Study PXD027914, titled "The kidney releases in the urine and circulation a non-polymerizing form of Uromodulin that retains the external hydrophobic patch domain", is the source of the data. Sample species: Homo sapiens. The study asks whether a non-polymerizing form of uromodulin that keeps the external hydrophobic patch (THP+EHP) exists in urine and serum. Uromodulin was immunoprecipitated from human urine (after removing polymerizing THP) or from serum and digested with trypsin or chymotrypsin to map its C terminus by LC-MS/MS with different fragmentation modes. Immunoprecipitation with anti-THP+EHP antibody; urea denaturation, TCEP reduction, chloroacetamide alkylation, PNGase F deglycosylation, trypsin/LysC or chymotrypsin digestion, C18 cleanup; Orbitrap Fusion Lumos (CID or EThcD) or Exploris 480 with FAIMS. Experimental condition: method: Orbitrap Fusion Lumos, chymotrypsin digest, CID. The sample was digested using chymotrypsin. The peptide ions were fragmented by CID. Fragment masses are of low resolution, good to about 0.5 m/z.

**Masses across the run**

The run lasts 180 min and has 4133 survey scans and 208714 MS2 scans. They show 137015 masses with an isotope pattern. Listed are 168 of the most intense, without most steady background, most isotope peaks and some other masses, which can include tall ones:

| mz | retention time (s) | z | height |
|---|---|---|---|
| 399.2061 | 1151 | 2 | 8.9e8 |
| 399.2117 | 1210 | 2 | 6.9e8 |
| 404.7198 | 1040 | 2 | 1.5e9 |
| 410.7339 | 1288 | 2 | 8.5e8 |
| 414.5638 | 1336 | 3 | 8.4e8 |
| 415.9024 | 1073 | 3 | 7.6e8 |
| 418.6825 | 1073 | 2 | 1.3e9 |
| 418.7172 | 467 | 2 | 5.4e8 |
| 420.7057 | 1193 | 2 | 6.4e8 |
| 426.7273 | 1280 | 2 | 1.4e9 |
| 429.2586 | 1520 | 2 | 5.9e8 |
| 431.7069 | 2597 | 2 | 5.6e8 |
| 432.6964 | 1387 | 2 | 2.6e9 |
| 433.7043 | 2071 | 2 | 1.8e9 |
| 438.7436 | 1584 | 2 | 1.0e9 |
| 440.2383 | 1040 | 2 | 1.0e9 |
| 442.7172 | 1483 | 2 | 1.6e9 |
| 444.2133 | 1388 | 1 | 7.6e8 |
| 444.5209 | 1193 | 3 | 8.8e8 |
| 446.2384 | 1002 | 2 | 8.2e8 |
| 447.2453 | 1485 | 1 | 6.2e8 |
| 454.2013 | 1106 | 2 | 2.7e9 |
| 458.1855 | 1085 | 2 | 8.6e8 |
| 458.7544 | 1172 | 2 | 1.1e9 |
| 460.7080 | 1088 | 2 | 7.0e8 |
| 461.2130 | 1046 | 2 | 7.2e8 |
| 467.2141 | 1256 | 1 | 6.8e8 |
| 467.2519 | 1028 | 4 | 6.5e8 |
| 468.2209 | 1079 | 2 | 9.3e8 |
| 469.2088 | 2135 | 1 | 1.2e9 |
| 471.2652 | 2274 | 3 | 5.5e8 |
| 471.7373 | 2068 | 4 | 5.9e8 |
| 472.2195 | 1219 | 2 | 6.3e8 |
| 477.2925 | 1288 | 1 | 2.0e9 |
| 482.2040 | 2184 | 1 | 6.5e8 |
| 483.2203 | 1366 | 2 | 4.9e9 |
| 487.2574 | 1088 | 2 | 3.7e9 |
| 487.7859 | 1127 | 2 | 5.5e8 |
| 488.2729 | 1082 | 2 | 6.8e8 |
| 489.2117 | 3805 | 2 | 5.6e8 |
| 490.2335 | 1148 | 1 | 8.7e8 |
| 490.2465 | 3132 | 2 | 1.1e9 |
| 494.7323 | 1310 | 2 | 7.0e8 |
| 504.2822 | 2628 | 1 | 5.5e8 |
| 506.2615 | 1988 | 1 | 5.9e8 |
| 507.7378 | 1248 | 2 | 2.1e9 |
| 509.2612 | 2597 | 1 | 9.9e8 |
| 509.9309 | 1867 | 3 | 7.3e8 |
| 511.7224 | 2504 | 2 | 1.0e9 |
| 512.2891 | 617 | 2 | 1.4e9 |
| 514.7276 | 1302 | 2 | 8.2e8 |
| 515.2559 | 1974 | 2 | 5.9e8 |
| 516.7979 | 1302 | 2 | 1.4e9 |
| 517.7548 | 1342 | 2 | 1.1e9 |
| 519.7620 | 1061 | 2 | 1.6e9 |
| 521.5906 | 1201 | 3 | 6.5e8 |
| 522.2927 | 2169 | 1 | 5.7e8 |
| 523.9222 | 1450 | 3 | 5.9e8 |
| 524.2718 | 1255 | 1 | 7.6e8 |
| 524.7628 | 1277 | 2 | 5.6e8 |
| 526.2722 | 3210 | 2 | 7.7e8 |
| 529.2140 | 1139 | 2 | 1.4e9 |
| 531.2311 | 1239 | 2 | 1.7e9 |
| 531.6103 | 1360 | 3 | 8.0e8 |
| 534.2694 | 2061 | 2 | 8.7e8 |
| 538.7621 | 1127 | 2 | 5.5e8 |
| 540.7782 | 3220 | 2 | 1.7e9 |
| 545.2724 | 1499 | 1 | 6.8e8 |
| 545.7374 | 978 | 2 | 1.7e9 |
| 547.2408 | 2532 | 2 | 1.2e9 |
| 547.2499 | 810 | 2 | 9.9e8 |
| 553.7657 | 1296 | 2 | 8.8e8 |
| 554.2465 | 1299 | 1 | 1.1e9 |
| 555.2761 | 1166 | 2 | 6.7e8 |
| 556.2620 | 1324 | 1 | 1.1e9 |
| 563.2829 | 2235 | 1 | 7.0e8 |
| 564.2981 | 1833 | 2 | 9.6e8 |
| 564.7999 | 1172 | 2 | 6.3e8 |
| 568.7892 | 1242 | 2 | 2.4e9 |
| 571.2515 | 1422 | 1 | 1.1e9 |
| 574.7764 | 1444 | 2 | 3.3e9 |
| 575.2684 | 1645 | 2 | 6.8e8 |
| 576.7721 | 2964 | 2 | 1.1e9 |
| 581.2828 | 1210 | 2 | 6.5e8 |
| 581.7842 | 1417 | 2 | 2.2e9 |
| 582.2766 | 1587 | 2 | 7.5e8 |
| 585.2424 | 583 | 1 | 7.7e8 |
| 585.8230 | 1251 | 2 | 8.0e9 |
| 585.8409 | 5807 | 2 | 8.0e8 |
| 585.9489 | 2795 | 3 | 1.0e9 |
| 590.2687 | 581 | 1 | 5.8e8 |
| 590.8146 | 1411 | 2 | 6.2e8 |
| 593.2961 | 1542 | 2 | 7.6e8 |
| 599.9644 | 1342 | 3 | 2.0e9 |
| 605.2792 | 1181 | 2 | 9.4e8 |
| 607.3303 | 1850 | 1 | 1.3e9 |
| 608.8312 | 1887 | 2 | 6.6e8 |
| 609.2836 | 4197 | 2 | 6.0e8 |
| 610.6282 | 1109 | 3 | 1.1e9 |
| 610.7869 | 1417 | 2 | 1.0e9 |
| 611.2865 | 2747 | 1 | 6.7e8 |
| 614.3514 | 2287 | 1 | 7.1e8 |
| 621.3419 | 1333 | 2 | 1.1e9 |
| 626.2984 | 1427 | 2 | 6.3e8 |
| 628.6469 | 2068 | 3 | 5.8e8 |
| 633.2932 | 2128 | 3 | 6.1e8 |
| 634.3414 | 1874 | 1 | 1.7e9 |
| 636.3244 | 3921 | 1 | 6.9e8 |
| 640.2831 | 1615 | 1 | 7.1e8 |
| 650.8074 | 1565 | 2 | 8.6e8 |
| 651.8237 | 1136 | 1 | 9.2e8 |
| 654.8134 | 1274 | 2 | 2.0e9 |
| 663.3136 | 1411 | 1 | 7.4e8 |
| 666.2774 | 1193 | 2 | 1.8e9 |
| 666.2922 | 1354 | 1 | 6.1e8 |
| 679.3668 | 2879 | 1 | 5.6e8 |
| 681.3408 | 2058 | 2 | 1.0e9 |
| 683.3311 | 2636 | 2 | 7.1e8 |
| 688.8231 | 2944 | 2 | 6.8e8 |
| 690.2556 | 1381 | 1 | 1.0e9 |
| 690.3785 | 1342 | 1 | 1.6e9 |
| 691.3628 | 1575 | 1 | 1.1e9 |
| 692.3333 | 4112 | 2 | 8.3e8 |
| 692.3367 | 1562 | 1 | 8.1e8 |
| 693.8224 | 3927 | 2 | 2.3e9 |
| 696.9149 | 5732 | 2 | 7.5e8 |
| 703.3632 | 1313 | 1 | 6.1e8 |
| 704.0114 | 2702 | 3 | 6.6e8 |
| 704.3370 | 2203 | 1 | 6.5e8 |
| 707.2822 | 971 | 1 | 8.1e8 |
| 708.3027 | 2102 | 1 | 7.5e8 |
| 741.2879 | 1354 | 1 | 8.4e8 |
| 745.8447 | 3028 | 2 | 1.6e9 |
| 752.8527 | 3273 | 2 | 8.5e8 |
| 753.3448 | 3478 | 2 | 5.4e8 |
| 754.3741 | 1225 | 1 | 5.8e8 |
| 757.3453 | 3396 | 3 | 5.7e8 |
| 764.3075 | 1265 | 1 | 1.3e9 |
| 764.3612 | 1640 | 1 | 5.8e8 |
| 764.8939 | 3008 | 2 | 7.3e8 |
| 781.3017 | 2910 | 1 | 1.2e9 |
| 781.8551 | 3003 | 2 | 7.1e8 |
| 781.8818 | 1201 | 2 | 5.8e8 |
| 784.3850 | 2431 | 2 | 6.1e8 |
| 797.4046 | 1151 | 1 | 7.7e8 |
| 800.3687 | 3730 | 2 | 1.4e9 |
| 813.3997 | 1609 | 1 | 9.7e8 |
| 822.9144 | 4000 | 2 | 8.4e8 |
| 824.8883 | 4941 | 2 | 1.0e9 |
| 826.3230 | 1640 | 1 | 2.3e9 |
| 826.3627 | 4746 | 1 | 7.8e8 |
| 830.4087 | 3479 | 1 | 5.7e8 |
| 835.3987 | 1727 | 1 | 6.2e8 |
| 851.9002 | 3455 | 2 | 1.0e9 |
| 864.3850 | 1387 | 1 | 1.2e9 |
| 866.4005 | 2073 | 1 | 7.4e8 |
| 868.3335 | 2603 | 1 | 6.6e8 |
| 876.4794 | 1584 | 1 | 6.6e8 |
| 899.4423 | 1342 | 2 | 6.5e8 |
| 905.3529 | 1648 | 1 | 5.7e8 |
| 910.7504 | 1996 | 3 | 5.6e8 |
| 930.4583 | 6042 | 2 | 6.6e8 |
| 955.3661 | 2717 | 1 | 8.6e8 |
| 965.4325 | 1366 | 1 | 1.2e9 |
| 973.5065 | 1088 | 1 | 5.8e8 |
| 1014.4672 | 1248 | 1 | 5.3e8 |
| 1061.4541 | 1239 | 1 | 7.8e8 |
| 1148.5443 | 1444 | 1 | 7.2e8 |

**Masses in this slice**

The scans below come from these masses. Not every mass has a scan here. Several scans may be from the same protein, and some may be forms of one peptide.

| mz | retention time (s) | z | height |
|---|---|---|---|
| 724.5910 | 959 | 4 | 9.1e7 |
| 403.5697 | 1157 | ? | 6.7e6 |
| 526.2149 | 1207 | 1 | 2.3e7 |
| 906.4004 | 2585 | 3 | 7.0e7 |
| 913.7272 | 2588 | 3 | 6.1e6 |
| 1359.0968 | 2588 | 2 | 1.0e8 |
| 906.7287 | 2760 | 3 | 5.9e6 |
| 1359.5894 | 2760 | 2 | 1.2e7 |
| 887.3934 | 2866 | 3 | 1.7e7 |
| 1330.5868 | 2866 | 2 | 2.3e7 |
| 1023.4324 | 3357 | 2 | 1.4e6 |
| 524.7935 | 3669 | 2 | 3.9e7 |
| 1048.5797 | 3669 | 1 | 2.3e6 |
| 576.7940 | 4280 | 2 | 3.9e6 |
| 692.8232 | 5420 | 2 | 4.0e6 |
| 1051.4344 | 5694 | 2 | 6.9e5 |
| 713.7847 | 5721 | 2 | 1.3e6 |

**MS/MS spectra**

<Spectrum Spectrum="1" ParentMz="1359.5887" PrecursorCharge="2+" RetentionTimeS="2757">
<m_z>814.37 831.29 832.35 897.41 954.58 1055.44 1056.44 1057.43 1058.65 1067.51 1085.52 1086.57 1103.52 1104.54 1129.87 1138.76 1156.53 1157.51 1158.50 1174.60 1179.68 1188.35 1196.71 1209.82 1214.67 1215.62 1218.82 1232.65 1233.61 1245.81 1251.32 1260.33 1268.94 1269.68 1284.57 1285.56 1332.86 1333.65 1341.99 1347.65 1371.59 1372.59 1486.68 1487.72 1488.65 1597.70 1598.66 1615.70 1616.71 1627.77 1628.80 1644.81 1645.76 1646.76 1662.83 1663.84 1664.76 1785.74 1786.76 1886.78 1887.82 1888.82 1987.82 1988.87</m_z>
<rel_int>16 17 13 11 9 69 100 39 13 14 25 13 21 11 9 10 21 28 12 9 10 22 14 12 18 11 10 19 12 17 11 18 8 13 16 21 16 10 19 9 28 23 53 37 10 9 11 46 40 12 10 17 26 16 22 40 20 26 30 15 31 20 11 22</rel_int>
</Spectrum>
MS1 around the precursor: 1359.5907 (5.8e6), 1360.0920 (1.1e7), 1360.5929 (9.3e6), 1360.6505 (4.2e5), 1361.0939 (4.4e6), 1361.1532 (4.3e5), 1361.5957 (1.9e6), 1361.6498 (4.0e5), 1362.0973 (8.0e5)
Fragment ions: 1055.44 [y9] | 1156.53 [y10 +T] | 1284.57 [y11 +K] | 1371.59 [y12 +S] | 1486.68 [y13 +N[Deamidated]] | 1615.70 [y14 +E] | 1785.74 [y16 +GI] | 1886.78 [y17 +T] | 1987.82 [y18 +T] | 1245.81 [y23++] | 832.35 [b8] | 1103.52 [b11 +TGI] | 1232.65 [b12 +E] | 1347.65 [b13 +N[Deamidated]] | 1663.84 [b16 +SKT] | 1597.70 [y14-H2O] | 1598.66 [y14-NH3] | 814.37 [b8-H2O] | 1085.52 [b11-H2O] | 1214.67 [b12-H2O] | 1645.76 [b16-H2O] | 1104.54 [b11 isotope] | 1215.62 [b12-H2O isotope] | 1233.61 [b12 isotope] | 1372.59 [y12 isotope] | 1487.72 [y13 isotope] | 1616.71 [y14 isotope] | 1664.76 [b16 isotope] | 1786.76 [y16 isotope]
Leading candidate: EVDGTTQTTGIEN[Deamidated]SKTPQNSADC[Carbamidomethyl]TY
Confidence: 75%
Close rivals: EVDGTTQTTGIENSKTPQN[Deamidated]SADC[Carbamidomethyl]TY, probability 20%

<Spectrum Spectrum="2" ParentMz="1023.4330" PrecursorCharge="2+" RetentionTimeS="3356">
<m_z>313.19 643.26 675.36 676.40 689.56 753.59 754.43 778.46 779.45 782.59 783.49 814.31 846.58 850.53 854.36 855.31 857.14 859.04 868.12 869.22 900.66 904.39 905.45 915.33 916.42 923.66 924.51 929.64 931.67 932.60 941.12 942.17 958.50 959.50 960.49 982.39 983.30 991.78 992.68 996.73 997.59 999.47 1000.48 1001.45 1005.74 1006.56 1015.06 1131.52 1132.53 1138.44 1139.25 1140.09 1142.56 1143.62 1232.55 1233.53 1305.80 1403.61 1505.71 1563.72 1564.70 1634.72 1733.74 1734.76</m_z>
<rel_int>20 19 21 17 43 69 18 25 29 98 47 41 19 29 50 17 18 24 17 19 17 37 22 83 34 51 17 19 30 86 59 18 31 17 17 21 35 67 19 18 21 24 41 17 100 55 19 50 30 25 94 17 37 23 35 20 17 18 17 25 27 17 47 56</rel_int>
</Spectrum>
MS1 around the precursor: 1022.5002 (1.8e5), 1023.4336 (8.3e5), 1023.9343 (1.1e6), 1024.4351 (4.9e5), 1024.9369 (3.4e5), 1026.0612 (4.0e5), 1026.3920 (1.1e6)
Fragment ions: 313.19 [y2 +M[Oxidation]F] | 643.26 [y5 +C[Carbamidomethyl]AV] | 814.31 [y7 +GN] | 915.33 [y8 +T] | 1142.56 [y10 +LN] | 929.64 [y16++] | 675.36 [b6] | 904.39 [b8 +ND] | 1131.52 [b10 +LN] | 1232.55 [b11 +T] | 1403.61 [b13 +GN] | 1563.72 [b14 +C[Carbamidomethyl]] | 782.59 [b14++] | 1634.72 [b15 +A] | 1733.74 [b16 +V] | 941.12 [b17++ +M[Oxidation]] | 999.47 [b9-H2O] | 905.45 [b8 isotope] | 916.42 [y8 isotope] | 1132.53 [b10 isotope] | 1143.62 [y10 isotope] | 1233.53 [b11 isotope] | 1564.70 [b14 isotope] | 1734.76 [b16 isotope]
Leading candidate: STKDQDNDLNTGNC[Carbamidomethyl]AVM[Oxidation]F
Confidence: 99%

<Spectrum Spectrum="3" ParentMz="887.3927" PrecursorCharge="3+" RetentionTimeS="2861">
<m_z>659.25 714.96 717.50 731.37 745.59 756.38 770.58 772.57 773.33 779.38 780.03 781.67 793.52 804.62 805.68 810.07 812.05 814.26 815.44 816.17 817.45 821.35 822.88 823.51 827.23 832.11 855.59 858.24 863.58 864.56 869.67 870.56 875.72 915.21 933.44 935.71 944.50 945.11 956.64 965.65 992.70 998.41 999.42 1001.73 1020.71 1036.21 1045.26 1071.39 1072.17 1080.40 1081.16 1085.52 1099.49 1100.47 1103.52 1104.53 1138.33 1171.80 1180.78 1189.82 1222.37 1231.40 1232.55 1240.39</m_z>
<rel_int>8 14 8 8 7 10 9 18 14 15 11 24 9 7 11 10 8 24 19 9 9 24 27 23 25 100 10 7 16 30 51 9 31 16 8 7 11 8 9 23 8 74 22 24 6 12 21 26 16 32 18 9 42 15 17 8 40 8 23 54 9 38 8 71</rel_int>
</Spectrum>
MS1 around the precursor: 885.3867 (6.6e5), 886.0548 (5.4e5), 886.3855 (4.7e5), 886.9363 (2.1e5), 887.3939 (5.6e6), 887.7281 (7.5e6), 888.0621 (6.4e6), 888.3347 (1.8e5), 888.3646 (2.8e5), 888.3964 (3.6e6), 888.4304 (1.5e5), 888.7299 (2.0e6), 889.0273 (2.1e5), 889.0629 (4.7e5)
Fragment ions: 659.25 [y6] | 998.41 [y9 +PQN] | 1099.49 [y10 +T] | 714.96 [y13++ +NSK] | 779.38 [y14++ +E] | 864.56 [y16++ +GI] | 915.21 [y17++ +T] | 965.65 [y18++ +T] | 731.37 [b7] | 933.44 [b9 +TT] | 1103.52 [b11 +GI] | 717.50 [b14++ +ENS] | 781.67 [b15++ +K] | 832.11 [b16++ +T] | 944.50 [b18++ +PQ] | 1001.73 [b19++ +N] | 1045.26 [b20++ +S] | 1138.33 [b22++ +AD] | 1189.82 [b23++ +C] | 1240.39 [b24++ +T] | 1020.71 [y19-H2O++] | 1085.52 [b11-H2O] | 935.71 [b18-H2O++] | 992.70 [b19-H2O++] | 1080.40 [y20++ or b21++] | 999.42 [y9 isotope] | 1100.47 [y10 isotope] | 1104.53 [b11 isotope]
Leading candidate: EVDGTTQTTGIENSKTPQNSADCTY
Confidence: 99%

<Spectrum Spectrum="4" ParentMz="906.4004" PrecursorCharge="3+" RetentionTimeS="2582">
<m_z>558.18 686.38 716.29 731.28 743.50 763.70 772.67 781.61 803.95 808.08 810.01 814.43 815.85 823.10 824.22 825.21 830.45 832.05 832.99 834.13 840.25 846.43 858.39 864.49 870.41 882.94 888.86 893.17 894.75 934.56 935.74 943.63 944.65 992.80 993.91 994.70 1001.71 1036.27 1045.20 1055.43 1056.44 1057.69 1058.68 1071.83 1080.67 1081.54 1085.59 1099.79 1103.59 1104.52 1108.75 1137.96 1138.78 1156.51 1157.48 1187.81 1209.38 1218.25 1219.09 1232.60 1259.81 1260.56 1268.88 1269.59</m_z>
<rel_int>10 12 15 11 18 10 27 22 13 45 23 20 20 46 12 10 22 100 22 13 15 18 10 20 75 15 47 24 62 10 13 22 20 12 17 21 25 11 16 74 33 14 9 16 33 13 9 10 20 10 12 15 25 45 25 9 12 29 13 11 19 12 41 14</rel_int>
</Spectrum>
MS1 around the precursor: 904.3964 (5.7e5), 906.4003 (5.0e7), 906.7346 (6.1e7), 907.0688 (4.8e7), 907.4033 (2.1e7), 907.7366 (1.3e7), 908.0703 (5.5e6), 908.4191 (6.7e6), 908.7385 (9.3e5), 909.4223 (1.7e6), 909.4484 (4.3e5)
Against scan 3, the neutral mass is about 57.02 Da heavier. Recurring here: scan 3's b7, b11, b15++, b16++, b19++, b20++ and b22++. Shifted by that mass, divided by the ion's charge: that scan's b23++ to 1218.25, b24++ to 1268.88, y6 to 716.29, y9 to 1055.43, y10 to 1156.51.
Fragment ions: 558.18 [y4] | 716.29 [y6 +SA] | 830.45 [y7 +N] | 1055.43 [y9 +PQ] | 1156.51 [y10 +T] | 686.38 [y12++ +SK] | 743.50 [y13++ +N] | 808.08 [y14++ +E] | 864.49 [y15++ +I] | 893.17 [y16++ +G] | 943.63 [y17++ +T] | 993.91 [y18++ +T] | 1108.75 [y20++ +TQ] | 1187.81 [y22++ +GT] | 731.28 [b7] | 1103.59 [b11] | 1232.60 [b12 +E] | 781.61 [b15++ +NSK] | 832.05 [b16++ +T] | 1001.71 [b19++ +PQN] | 1045.20 [b20++ +S] | 1080.67 [b21++ +A] | 1137.96 [b22++ +D] | 1218.25 [b23++ +C[Carbamidomethyl]] | 1268.88 [b24++ +T] | 814.43 [b8-H2O] | 1085.59 [b11-H2O] | 823.10 [b16-H2O++] | 1056.44 [y9 isotope] | 1104.52 [b11 isotope] | 1157.48 [y10 isotope]
Leading candidate: EVDGTTQTTGIENSKTPQNSADC[Carbamidomethyl]TY
Confidence: 99%

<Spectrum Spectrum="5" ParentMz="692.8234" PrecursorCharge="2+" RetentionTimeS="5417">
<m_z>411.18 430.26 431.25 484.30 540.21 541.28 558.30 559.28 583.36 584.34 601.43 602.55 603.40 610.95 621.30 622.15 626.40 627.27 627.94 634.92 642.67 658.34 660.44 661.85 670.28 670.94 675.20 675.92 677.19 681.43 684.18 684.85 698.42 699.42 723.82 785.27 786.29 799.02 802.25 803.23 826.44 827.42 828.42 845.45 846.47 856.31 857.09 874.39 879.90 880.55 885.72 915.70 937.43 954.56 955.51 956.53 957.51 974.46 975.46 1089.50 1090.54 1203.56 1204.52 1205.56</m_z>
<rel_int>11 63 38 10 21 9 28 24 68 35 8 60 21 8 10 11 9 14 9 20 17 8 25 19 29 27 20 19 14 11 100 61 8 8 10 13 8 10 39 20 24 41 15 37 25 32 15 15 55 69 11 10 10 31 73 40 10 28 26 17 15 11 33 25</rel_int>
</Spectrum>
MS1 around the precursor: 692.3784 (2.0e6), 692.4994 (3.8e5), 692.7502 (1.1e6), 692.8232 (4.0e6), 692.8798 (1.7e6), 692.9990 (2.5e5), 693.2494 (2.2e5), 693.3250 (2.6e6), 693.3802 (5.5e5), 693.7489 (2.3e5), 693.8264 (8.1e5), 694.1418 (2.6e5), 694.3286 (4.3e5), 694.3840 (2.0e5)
Fragment ions: 411.18 [y3 +DNY] | 540.21 [y4 +E] | 802.25 [y6 +DF] | 484.30 [b4] | 583.36 [b5 +V] | 698.42 [b6 +D] | 845.45 [b7 +F] | 974.46 [b8 +E] | 1089.50 [b9 +D] | 1203.56 [b10 +N] | 602.55 [b10++] | 785.27 [y6-NH3] | 681.43 [b6-NH3] | 827.42 [b7-H2O] | 684.18 [precursor-H2O++] | 541.28 [y4 isotope] | 786.29 [y6-NH3 isotope] | 803.23 [y6 isotope] | 846.47 [b7 isotope]
Leading candidate: RVDLVDFEDNY
Confidence: 99%

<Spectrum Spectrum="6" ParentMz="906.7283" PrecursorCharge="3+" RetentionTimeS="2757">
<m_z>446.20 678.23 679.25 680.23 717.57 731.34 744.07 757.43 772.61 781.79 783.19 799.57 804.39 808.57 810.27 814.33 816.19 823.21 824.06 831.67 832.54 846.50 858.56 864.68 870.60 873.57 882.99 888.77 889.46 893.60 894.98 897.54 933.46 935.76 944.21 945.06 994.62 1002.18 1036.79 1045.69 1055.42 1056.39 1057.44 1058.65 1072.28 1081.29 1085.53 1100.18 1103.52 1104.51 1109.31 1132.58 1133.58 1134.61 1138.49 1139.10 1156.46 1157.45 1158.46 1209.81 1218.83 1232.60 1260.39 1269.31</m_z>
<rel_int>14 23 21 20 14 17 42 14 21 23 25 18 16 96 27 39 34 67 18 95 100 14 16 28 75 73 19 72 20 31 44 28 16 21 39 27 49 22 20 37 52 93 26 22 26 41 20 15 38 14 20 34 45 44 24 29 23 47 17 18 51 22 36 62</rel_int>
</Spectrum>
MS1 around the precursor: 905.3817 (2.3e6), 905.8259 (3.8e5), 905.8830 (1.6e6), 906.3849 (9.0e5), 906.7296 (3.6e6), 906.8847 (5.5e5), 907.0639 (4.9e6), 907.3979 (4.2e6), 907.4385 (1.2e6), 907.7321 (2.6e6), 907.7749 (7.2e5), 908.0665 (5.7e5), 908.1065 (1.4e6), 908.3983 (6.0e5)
Relative to scan 4, this peptide measures about 0.98 Da heavier. Shared peaks include scan 4's b15++, b19++, b20++, b24++, y9, y10, y14++ and y16++.
Fragment ions: 1055.42 [y9] | 1156.46 [y10 +T] | 744.07 [y13++ +N[Deamidated]SK] | 808.57 [y14++ +E] | 893.60 [y16++ +GI] | 944.21 [y17++ +T] | 994.62 [y18++ +T] | 1109.31 [y20++ +TQ] | 731.34 [b7] | 933.46 [b9 +TT] | 1103.52 [b11 +GI] | 1232.60 [b12 +E] | 781.79 [b15++ +N[Deamidated]SK] | 1002.18 [b19++] | 1045.69 [b20++ +S] | 1081.29 [b21++ +A] | 1218.83 [b23++ +DC[Carbamidomethyl]] | 1269.31 [b24++ +T] | 1085.53 [b11-H2O] | 804.39 [a8] | 832.54 [b16++ or b8] | 1138.49 [b22++ or y10-H2O] | 1104.51 [b11 isotope]
Leading candidate: EVDGTTQTTGIEN[Deamidated]SKTPQNSADC[Carbamidomethyl]TY
Confidence: 55%
Close rivals: EVDGTTQTTGIENSKTPQ[Deamidated]NSADC[Carbamidomethyl]TY, probability 20%; EVDGTTQTTGIENSKTPQN[Deamidated]SADC[Carbamidomethyl]TY, probability 15%

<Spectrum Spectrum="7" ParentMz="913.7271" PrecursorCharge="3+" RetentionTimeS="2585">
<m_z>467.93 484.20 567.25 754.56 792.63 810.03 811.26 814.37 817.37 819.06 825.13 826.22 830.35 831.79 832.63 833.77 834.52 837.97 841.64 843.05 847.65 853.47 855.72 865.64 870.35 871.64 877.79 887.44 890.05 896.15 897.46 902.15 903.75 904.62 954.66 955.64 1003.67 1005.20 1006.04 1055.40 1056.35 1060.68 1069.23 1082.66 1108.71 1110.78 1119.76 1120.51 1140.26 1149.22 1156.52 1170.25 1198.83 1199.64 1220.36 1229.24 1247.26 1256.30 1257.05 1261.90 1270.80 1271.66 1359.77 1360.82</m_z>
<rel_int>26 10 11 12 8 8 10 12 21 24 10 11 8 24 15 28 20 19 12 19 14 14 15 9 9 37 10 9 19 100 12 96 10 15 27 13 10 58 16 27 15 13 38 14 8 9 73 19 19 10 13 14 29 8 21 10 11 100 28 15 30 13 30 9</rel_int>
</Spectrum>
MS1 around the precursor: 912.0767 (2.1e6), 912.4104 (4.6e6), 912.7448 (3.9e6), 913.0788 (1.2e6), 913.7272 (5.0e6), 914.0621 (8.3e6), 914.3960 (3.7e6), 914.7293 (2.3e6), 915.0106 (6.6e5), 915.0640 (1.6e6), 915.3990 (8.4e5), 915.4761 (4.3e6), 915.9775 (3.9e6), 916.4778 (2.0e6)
Relative to scan 4, the neutral mass is about 21.98 Da heavier. The peaks in common include scan 4's y7, y9 and y10. Moved by the same mass, divided by the ion's charge: that scan's b15++ to 792.63, b16++ to 843.05, b22++ to 1149.22, b23++ to 1229.24, y14++ to 819.06.
Fragment ions: 830.35 [y7] | 1055.40 [y9 +PQ] | 1156.52 [y10 +T] | 819.06 [y14++] | 903.75 [y16++ +GI] | 954.66 [y17++ +T] | 1005.20 [y18++ +T] | 1069.23 [y19++ +Q] | 1119.76 [y20++ +T] | 1170.25 [y21++ +T] | 1198.83 [y22++ +G] | 1256.30 [y23++ +D] | 792.63 [b15++] | 843.05 [b16++ +T] | 1149.22 [b22++] | 1229.24 [b23++ +C[Carbamidomethyl]] | 484.20 [b5-H2O] | 814.37 [b8-H2O] | 1082.66 [b21-H2O++] | 1056.35 [y9 isotope]
Leading candidate: EVDGTTQTTGIENSKTPQNSADC[Carbamidomethyl]TY + a sodium ion in place of a proton (+21.982 Da) (site open)
Confidence: 90%

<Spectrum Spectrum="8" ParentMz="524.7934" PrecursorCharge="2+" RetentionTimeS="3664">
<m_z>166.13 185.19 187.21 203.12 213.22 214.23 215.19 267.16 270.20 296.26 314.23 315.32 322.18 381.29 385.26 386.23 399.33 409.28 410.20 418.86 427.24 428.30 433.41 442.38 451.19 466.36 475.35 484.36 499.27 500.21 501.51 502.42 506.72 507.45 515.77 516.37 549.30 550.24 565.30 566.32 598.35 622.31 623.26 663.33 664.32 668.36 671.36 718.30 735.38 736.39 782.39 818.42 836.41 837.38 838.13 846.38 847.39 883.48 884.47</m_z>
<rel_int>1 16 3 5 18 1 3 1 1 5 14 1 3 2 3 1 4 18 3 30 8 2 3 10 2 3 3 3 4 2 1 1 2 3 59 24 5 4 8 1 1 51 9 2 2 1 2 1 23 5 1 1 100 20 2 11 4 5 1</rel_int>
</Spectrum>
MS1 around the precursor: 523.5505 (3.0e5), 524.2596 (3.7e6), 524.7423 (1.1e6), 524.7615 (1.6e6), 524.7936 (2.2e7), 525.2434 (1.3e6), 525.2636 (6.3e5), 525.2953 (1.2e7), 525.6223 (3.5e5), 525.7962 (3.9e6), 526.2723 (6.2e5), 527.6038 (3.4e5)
Fragment ions: 166.13 [y1 +F] | 322.18 [y2 +R] | 451.19 [y3 +E] | 565.30 [y4 +N] | 622.31 [y5 +G] | 735.38 [y6 +I] | 836.41 [y7 +T] | 418.86 [y7++] | 475.35 [y8++ +I] | 213.22 [b2 +VI] | 314.23 [b3 +T] | 427.24 [b4 +I] | 484.36 [b5 +G] | 598.35 [b6 +N] | 883.48 [b8 +ER] | 442.38 [b8++] | 296.26 [b3-H2O] | 409.28 [b4-H2O] | 185.19 [a2] | 399.33 [a4] | 515.77 [precursor-H2O++] | 410.20 [b4-H2O isotope] | 428.30 [b4 isotope] | 566.32 [y4 isotope] | 623.26 [y5 isotope] | 736.39 [y6 isotope] | 837.38 [y7 isotope] | 884.47 [b8 isotope]
Leading candidate: VITIGNERF
Confidence: 90%

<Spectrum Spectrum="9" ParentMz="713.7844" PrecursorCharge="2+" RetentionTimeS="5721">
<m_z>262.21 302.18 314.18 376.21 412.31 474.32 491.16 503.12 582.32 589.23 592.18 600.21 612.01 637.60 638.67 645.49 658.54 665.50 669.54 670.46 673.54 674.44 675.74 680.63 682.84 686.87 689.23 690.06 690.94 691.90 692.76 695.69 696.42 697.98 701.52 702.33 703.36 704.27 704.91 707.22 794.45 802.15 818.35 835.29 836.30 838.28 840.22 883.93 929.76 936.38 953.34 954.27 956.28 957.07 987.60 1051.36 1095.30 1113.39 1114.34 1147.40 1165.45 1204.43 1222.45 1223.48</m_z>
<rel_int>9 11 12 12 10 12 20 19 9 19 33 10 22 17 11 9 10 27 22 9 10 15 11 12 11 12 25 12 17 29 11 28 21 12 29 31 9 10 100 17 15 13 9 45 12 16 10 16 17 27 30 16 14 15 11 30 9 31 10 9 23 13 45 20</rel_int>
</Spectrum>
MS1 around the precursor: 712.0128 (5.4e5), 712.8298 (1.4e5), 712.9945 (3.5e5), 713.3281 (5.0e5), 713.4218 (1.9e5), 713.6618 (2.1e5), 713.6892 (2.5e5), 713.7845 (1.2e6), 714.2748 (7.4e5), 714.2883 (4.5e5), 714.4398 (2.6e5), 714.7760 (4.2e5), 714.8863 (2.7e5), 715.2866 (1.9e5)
Fragment ions: 262.21 [y2 +GW] | 376.21 [y4 +GG] | 491.16 [y5 +D] | 592.18 [y6 +T] | 707.22 [y7 +D] | 838.28 [y8 +M] | 953.34 [y9 +D] | 1113.39 [y10 +C[Carbamidomethyl]] | 314.18 [b3 +TVL] | 474.32 [b4 +C[Carbamidomethyl]] | 589.23 [b5 +D] | 835.29 [b7 +MD] | 936.38 [b8 +T] | 1051.36 [b9 +D] | 1165.45 [b11 +GG] | 1222.45 [b12 +G] | 689.23 [y7-H2O] | 1095.30 [y10-H2O] | 702.33 [b6-H2O] | 1147.40 [b11-H2O] | 1204.43 [b12-H2O] | 704.91 [precursor-H2O++] | 690.06 [y7-H2O isotope] | 703.36 [b6-H2O isotope] | 836.30 [b7 isotope] | 954.27 [y9 isotope] | 1114.34 [y10 isotope] | 1223.48 [b12 isotope]
Leading candidate: TVLC[Carbamidomethyl]DMDTDGGGW
Confidence: 99%

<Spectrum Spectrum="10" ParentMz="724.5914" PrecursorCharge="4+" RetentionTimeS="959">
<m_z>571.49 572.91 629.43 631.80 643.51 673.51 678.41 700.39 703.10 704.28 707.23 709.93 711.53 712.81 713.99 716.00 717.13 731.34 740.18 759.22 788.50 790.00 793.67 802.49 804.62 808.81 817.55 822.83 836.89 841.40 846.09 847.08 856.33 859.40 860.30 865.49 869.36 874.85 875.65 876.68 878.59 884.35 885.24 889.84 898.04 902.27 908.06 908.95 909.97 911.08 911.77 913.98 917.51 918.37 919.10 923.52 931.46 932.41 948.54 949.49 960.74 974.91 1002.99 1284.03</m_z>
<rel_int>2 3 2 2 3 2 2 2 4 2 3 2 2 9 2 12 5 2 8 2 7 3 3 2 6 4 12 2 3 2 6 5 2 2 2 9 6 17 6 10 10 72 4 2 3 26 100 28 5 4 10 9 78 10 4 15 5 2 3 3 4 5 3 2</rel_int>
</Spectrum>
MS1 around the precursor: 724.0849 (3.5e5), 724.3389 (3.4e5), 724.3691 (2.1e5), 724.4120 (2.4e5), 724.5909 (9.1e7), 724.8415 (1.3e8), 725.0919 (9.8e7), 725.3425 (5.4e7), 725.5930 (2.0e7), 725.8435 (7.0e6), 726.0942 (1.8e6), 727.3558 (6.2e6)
Fragment ions: no ion series assigned
Leading candidate: none found

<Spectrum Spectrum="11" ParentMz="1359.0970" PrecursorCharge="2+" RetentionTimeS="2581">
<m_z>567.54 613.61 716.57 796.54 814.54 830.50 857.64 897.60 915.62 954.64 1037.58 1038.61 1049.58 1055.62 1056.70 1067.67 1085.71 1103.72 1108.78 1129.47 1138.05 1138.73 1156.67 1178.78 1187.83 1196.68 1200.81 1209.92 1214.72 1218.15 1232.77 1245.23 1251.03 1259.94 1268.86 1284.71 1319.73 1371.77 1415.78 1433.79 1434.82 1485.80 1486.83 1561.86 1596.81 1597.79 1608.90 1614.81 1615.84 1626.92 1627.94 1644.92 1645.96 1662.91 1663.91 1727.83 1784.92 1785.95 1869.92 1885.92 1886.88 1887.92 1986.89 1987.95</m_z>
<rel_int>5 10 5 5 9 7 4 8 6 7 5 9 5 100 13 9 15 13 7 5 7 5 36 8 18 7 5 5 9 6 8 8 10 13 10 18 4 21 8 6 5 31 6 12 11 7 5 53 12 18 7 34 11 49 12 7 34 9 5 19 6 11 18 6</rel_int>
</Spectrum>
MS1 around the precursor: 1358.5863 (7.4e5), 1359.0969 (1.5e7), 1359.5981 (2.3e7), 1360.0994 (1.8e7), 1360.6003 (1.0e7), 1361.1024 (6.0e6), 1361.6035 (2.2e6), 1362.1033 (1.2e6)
The same neutral mass as scan 4, in a different charge state and at about the same time. Recurring here: that scan's b23++, b24++, y6, y7, y9, y10, y20++ and y22++.
Fragment ions: 716.57 [y6] | 830.50 [y7 +N] | 1055.62 [y9 +PQ] | 1156.67 [y10 +T] | 1284.71 [y11 +K] | 1371.77 [y12 +S] | 1485.80 [y13 +N] | 1614.81 [y14 +E] | 1727.83 [y15 +I] | 1784.92 [y16 +G] | 1885.92 [y17 +T] | 1986.89 [y18 +T] | 1108.78 [y20++ +TQ] | 1187.83 [y22++ +GT] | 1245.23 [y23++ +D] | 1103.72 [b11] | 1232.77 [b12 +E] | 1433.79 [b14 +NS] | 1561.86 [b15 +K] | 1662.91 [b16 +T] | 1887.92 [b18 +PQ] | 1218.15 [b23++] | 1268.86 [b24++ +T] | 1037.58 [y9-H2O] | 1038.61 [y9-NH3] | 1596.81 [y14-H2O] | 1178.78 [y22-H2O++] | 814.54 [b8-H2O] | 915.62 [b9-H2O] | 1085.71 [b11-H2O] | 1214.72 [b12-H2O] | 1415.78 [b14-H2O] | 1644.92 [b16-H2O] | 1869.92 [b18-H2O] | 1056.70 [y9 isotope] | 1434.82 [b14 isotope] | 1486.83 [y13 isotope] | 1615.84 [y14 isotope] | 1645.96 [b16-H2O isotope] | 1663.91 [b16 isotope] | 1785.95 [y16 isotope] | 1886.88 [y17 isotope] | 1987.95 [y18 isotope]
Leading candidate: EVDGTTQTTGIENSKTPQNSADC[Carbamidomethyl]TY
Confidence: 99%

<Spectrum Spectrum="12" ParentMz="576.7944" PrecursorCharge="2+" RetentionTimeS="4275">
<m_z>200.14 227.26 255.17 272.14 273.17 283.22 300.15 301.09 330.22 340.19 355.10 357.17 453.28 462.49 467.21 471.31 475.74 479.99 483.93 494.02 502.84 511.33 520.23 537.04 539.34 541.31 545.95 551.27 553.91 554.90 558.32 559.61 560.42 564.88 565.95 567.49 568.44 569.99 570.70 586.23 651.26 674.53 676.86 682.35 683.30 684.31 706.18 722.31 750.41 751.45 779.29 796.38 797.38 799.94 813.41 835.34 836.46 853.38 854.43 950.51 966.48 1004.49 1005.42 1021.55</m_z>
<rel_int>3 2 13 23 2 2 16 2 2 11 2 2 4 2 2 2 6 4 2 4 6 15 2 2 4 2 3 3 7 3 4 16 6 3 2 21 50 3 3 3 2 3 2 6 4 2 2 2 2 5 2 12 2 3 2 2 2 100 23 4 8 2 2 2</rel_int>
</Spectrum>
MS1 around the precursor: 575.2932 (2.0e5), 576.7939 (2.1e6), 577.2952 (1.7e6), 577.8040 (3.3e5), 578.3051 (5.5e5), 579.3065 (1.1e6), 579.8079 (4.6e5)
Fragment ions: 340.19 [y3 +HAL] | 796.38 [y7] | 853.38 [y8 +G] | 966.48 [y9 +L] | 300.15 [b2 +WL] | 586.23 [b5 +GND] | 813.41 [b7 +NI] | 950.51 [b8 +H] | 511.33 [b9++ +A] | 836.46 [y8-NH3] | 272.14 [a2] | 558.32 [a5] | 797.38 [y7 isotope] | 854.43 [y8 isotope]
Leading candidate: WLGNDNIHAL
Confidence: 99%

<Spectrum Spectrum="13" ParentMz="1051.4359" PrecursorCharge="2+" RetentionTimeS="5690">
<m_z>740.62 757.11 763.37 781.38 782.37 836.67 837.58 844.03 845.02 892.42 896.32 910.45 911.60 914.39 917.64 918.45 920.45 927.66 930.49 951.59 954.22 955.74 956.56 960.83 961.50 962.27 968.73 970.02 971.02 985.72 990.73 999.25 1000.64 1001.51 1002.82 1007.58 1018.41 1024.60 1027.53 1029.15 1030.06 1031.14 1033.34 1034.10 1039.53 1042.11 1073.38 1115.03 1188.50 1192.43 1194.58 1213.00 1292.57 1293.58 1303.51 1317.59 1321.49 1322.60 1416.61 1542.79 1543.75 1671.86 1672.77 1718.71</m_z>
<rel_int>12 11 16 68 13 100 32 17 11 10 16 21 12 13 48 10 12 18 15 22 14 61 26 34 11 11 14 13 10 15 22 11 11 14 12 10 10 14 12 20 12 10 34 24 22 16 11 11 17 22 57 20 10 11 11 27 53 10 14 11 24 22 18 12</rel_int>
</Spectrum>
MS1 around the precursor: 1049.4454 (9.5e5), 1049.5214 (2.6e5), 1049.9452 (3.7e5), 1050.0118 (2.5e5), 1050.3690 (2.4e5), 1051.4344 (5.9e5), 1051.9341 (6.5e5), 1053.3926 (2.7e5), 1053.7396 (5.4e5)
Fragment ions: 781.38 [y7] | 910.45 [y8 +E] | 1073.38 [y9 +Y] | 1188.50 [y10 +D] | 1317.59 [y11 +E] | 1416.61 [y12 +V] | 914.39 [b7] | 1192.43 [b9 +DY] | 1321.49 [b10 +E] | 1718.71 [b14] | 917.64 [b15++ +D] | 960.83 [b16++ +S] | 763.37 [y7-H2O] | 892.42 [y8-H2O] | 896.32 [b7-H2O] | 1303.51 [b10-H2O] | 911.60 [y8 isotope] | 1322.60 [b10 isotope]
Leading candidate: MYDEFVEDYEPTKADSY
Confidence: 99%

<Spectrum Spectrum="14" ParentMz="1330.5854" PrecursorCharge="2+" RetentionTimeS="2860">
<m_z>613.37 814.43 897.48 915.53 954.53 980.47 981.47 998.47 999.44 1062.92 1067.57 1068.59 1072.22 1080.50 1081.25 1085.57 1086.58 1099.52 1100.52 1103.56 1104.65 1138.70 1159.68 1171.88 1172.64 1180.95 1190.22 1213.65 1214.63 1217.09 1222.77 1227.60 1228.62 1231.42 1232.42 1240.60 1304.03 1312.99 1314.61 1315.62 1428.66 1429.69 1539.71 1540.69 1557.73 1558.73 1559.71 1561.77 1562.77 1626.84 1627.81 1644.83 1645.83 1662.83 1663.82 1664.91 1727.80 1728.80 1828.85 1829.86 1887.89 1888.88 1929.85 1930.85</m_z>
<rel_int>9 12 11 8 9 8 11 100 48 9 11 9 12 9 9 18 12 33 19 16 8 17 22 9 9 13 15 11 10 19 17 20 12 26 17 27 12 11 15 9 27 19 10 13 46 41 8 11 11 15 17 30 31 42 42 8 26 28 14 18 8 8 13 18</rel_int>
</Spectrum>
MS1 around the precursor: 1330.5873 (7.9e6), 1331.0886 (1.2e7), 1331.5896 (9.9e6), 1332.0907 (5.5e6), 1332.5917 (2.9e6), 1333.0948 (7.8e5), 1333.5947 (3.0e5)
The same neutral mass as scan 3, at another charge and at about the same time. Recurring here: scan 3's b11, y9 and y10.
Fragment ions: 998.47 [y9] | 1099.52 [y10 +T] | 1227.60 [y11 +K] | 1314.61 [y12 +S] | 1428.66 [y13 +N] | 1557.73 [y14 +E] | 1727.80 [y16 +GI] | 1828.85 [y17 +T] | 1929.85 [y18 +T] | 1103.56 [b11] | 1561.77 [b15] | 1662.83 [b16 +T] | 1887.89 [b18 +PQ] | 980.47 [y9-H2O] | 981.47 [y9-NH3] | 1539.71 [y14-H2O] | 1540.69 [y14-NH3] | 814.43 [b8-H2O] | 915.53 [b9-H2O] | 1085.57 [b11-H2O] | 1644.83 [b16-H2O] | 999.44 [y9 isotope] | 1100.52 [y10 isotope] | 1104.65 [b11 isotope] | 1228.62 [y11 isotope] | 1315.62 [y12 isotope] | 1429.69 [y13 isotope] | 1558.73 [y14 isotope] | 1562.77 [b15 isotope] | 1645.83 [b16-H2O isotope] | 1663.82 [b16 isotope] | 1728.80 [y16 isotope] | 1829.86 [y17 isotope] | 1888.88 [b18 isotope] | 1930.85 [y18 isotope]
Leading candidate: EVDGTTQTTGIENSKTPQNSADCTY
Confidence: 90%

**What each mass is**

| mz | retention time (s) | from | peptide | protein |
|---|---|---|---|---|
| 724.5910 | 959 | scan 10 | unknown | - |
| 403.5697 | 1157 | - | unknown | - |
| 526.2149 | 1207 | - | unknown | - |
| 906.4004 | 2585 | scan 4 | EVDGTTQTTGIENSKTPQNSADC[Carbamidomethyl]TY | - |
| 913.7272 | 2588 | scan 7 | EVDGTTQTTGIENSKTPQNSADC[Carbamidomethyl]TY with a sodium ion in place of a proton (+21.982 Da); the site is not settled | - |
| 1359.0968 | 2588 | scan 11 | EVDGTTQTTGIENSKTPQNSADC[Carbamidomethyl]TY | - |
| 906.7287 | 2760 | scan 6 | EVDGTTQTTGIEN[Deamidated]SKTPQNSADC[Carbamidomethyl]TY (site uncertain) | - |
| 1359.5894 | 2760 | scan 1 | EVDGTTQTTGIEN[Deamidated]SKTPQNSADC[Carbamidomethyl]TY (site uncertain) | - |
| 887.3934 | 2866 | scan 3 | EVDGTTQTTGIENSKTPQNSADCTY | - |
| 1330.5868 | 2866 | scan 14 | EVDGTTQTTGIENSKTPQNSADCTY | - |
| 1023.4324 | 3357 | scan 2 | STKDQDNDLNTGNC[Carbamidomethyl]AVM[Oxidation]F | FCN2 |
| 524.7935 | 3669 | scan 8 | VITIGNERF | - |
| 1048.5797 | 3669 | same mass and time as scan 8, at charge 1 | VITIGNERF | - |
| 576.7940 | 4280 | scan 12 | WLGNDNIHAL | FCN2 (or a close relative) |
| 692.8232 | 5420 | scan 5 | RVDLVDFEDNY | FCN2 |
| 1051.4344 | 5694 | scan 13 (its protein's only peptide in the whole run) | MYDEFVEDYEPTKADSY | RALA (or a close relative) (rests on one peptide) |
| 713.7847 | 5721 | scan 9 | TVLC[Carbamidomethyl]DMDTDGGGW | FCN2 (or a close relative) |

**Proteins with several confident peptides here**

- Scans 2, 5, 9 and 12: 4 peptides of Ficolin-2 (FCN2, Q15485). These scans cover residues 130-142, 174-183, 192-202 and 244-261 of its 313 residues. 2 of the peptides could also come from a close relative.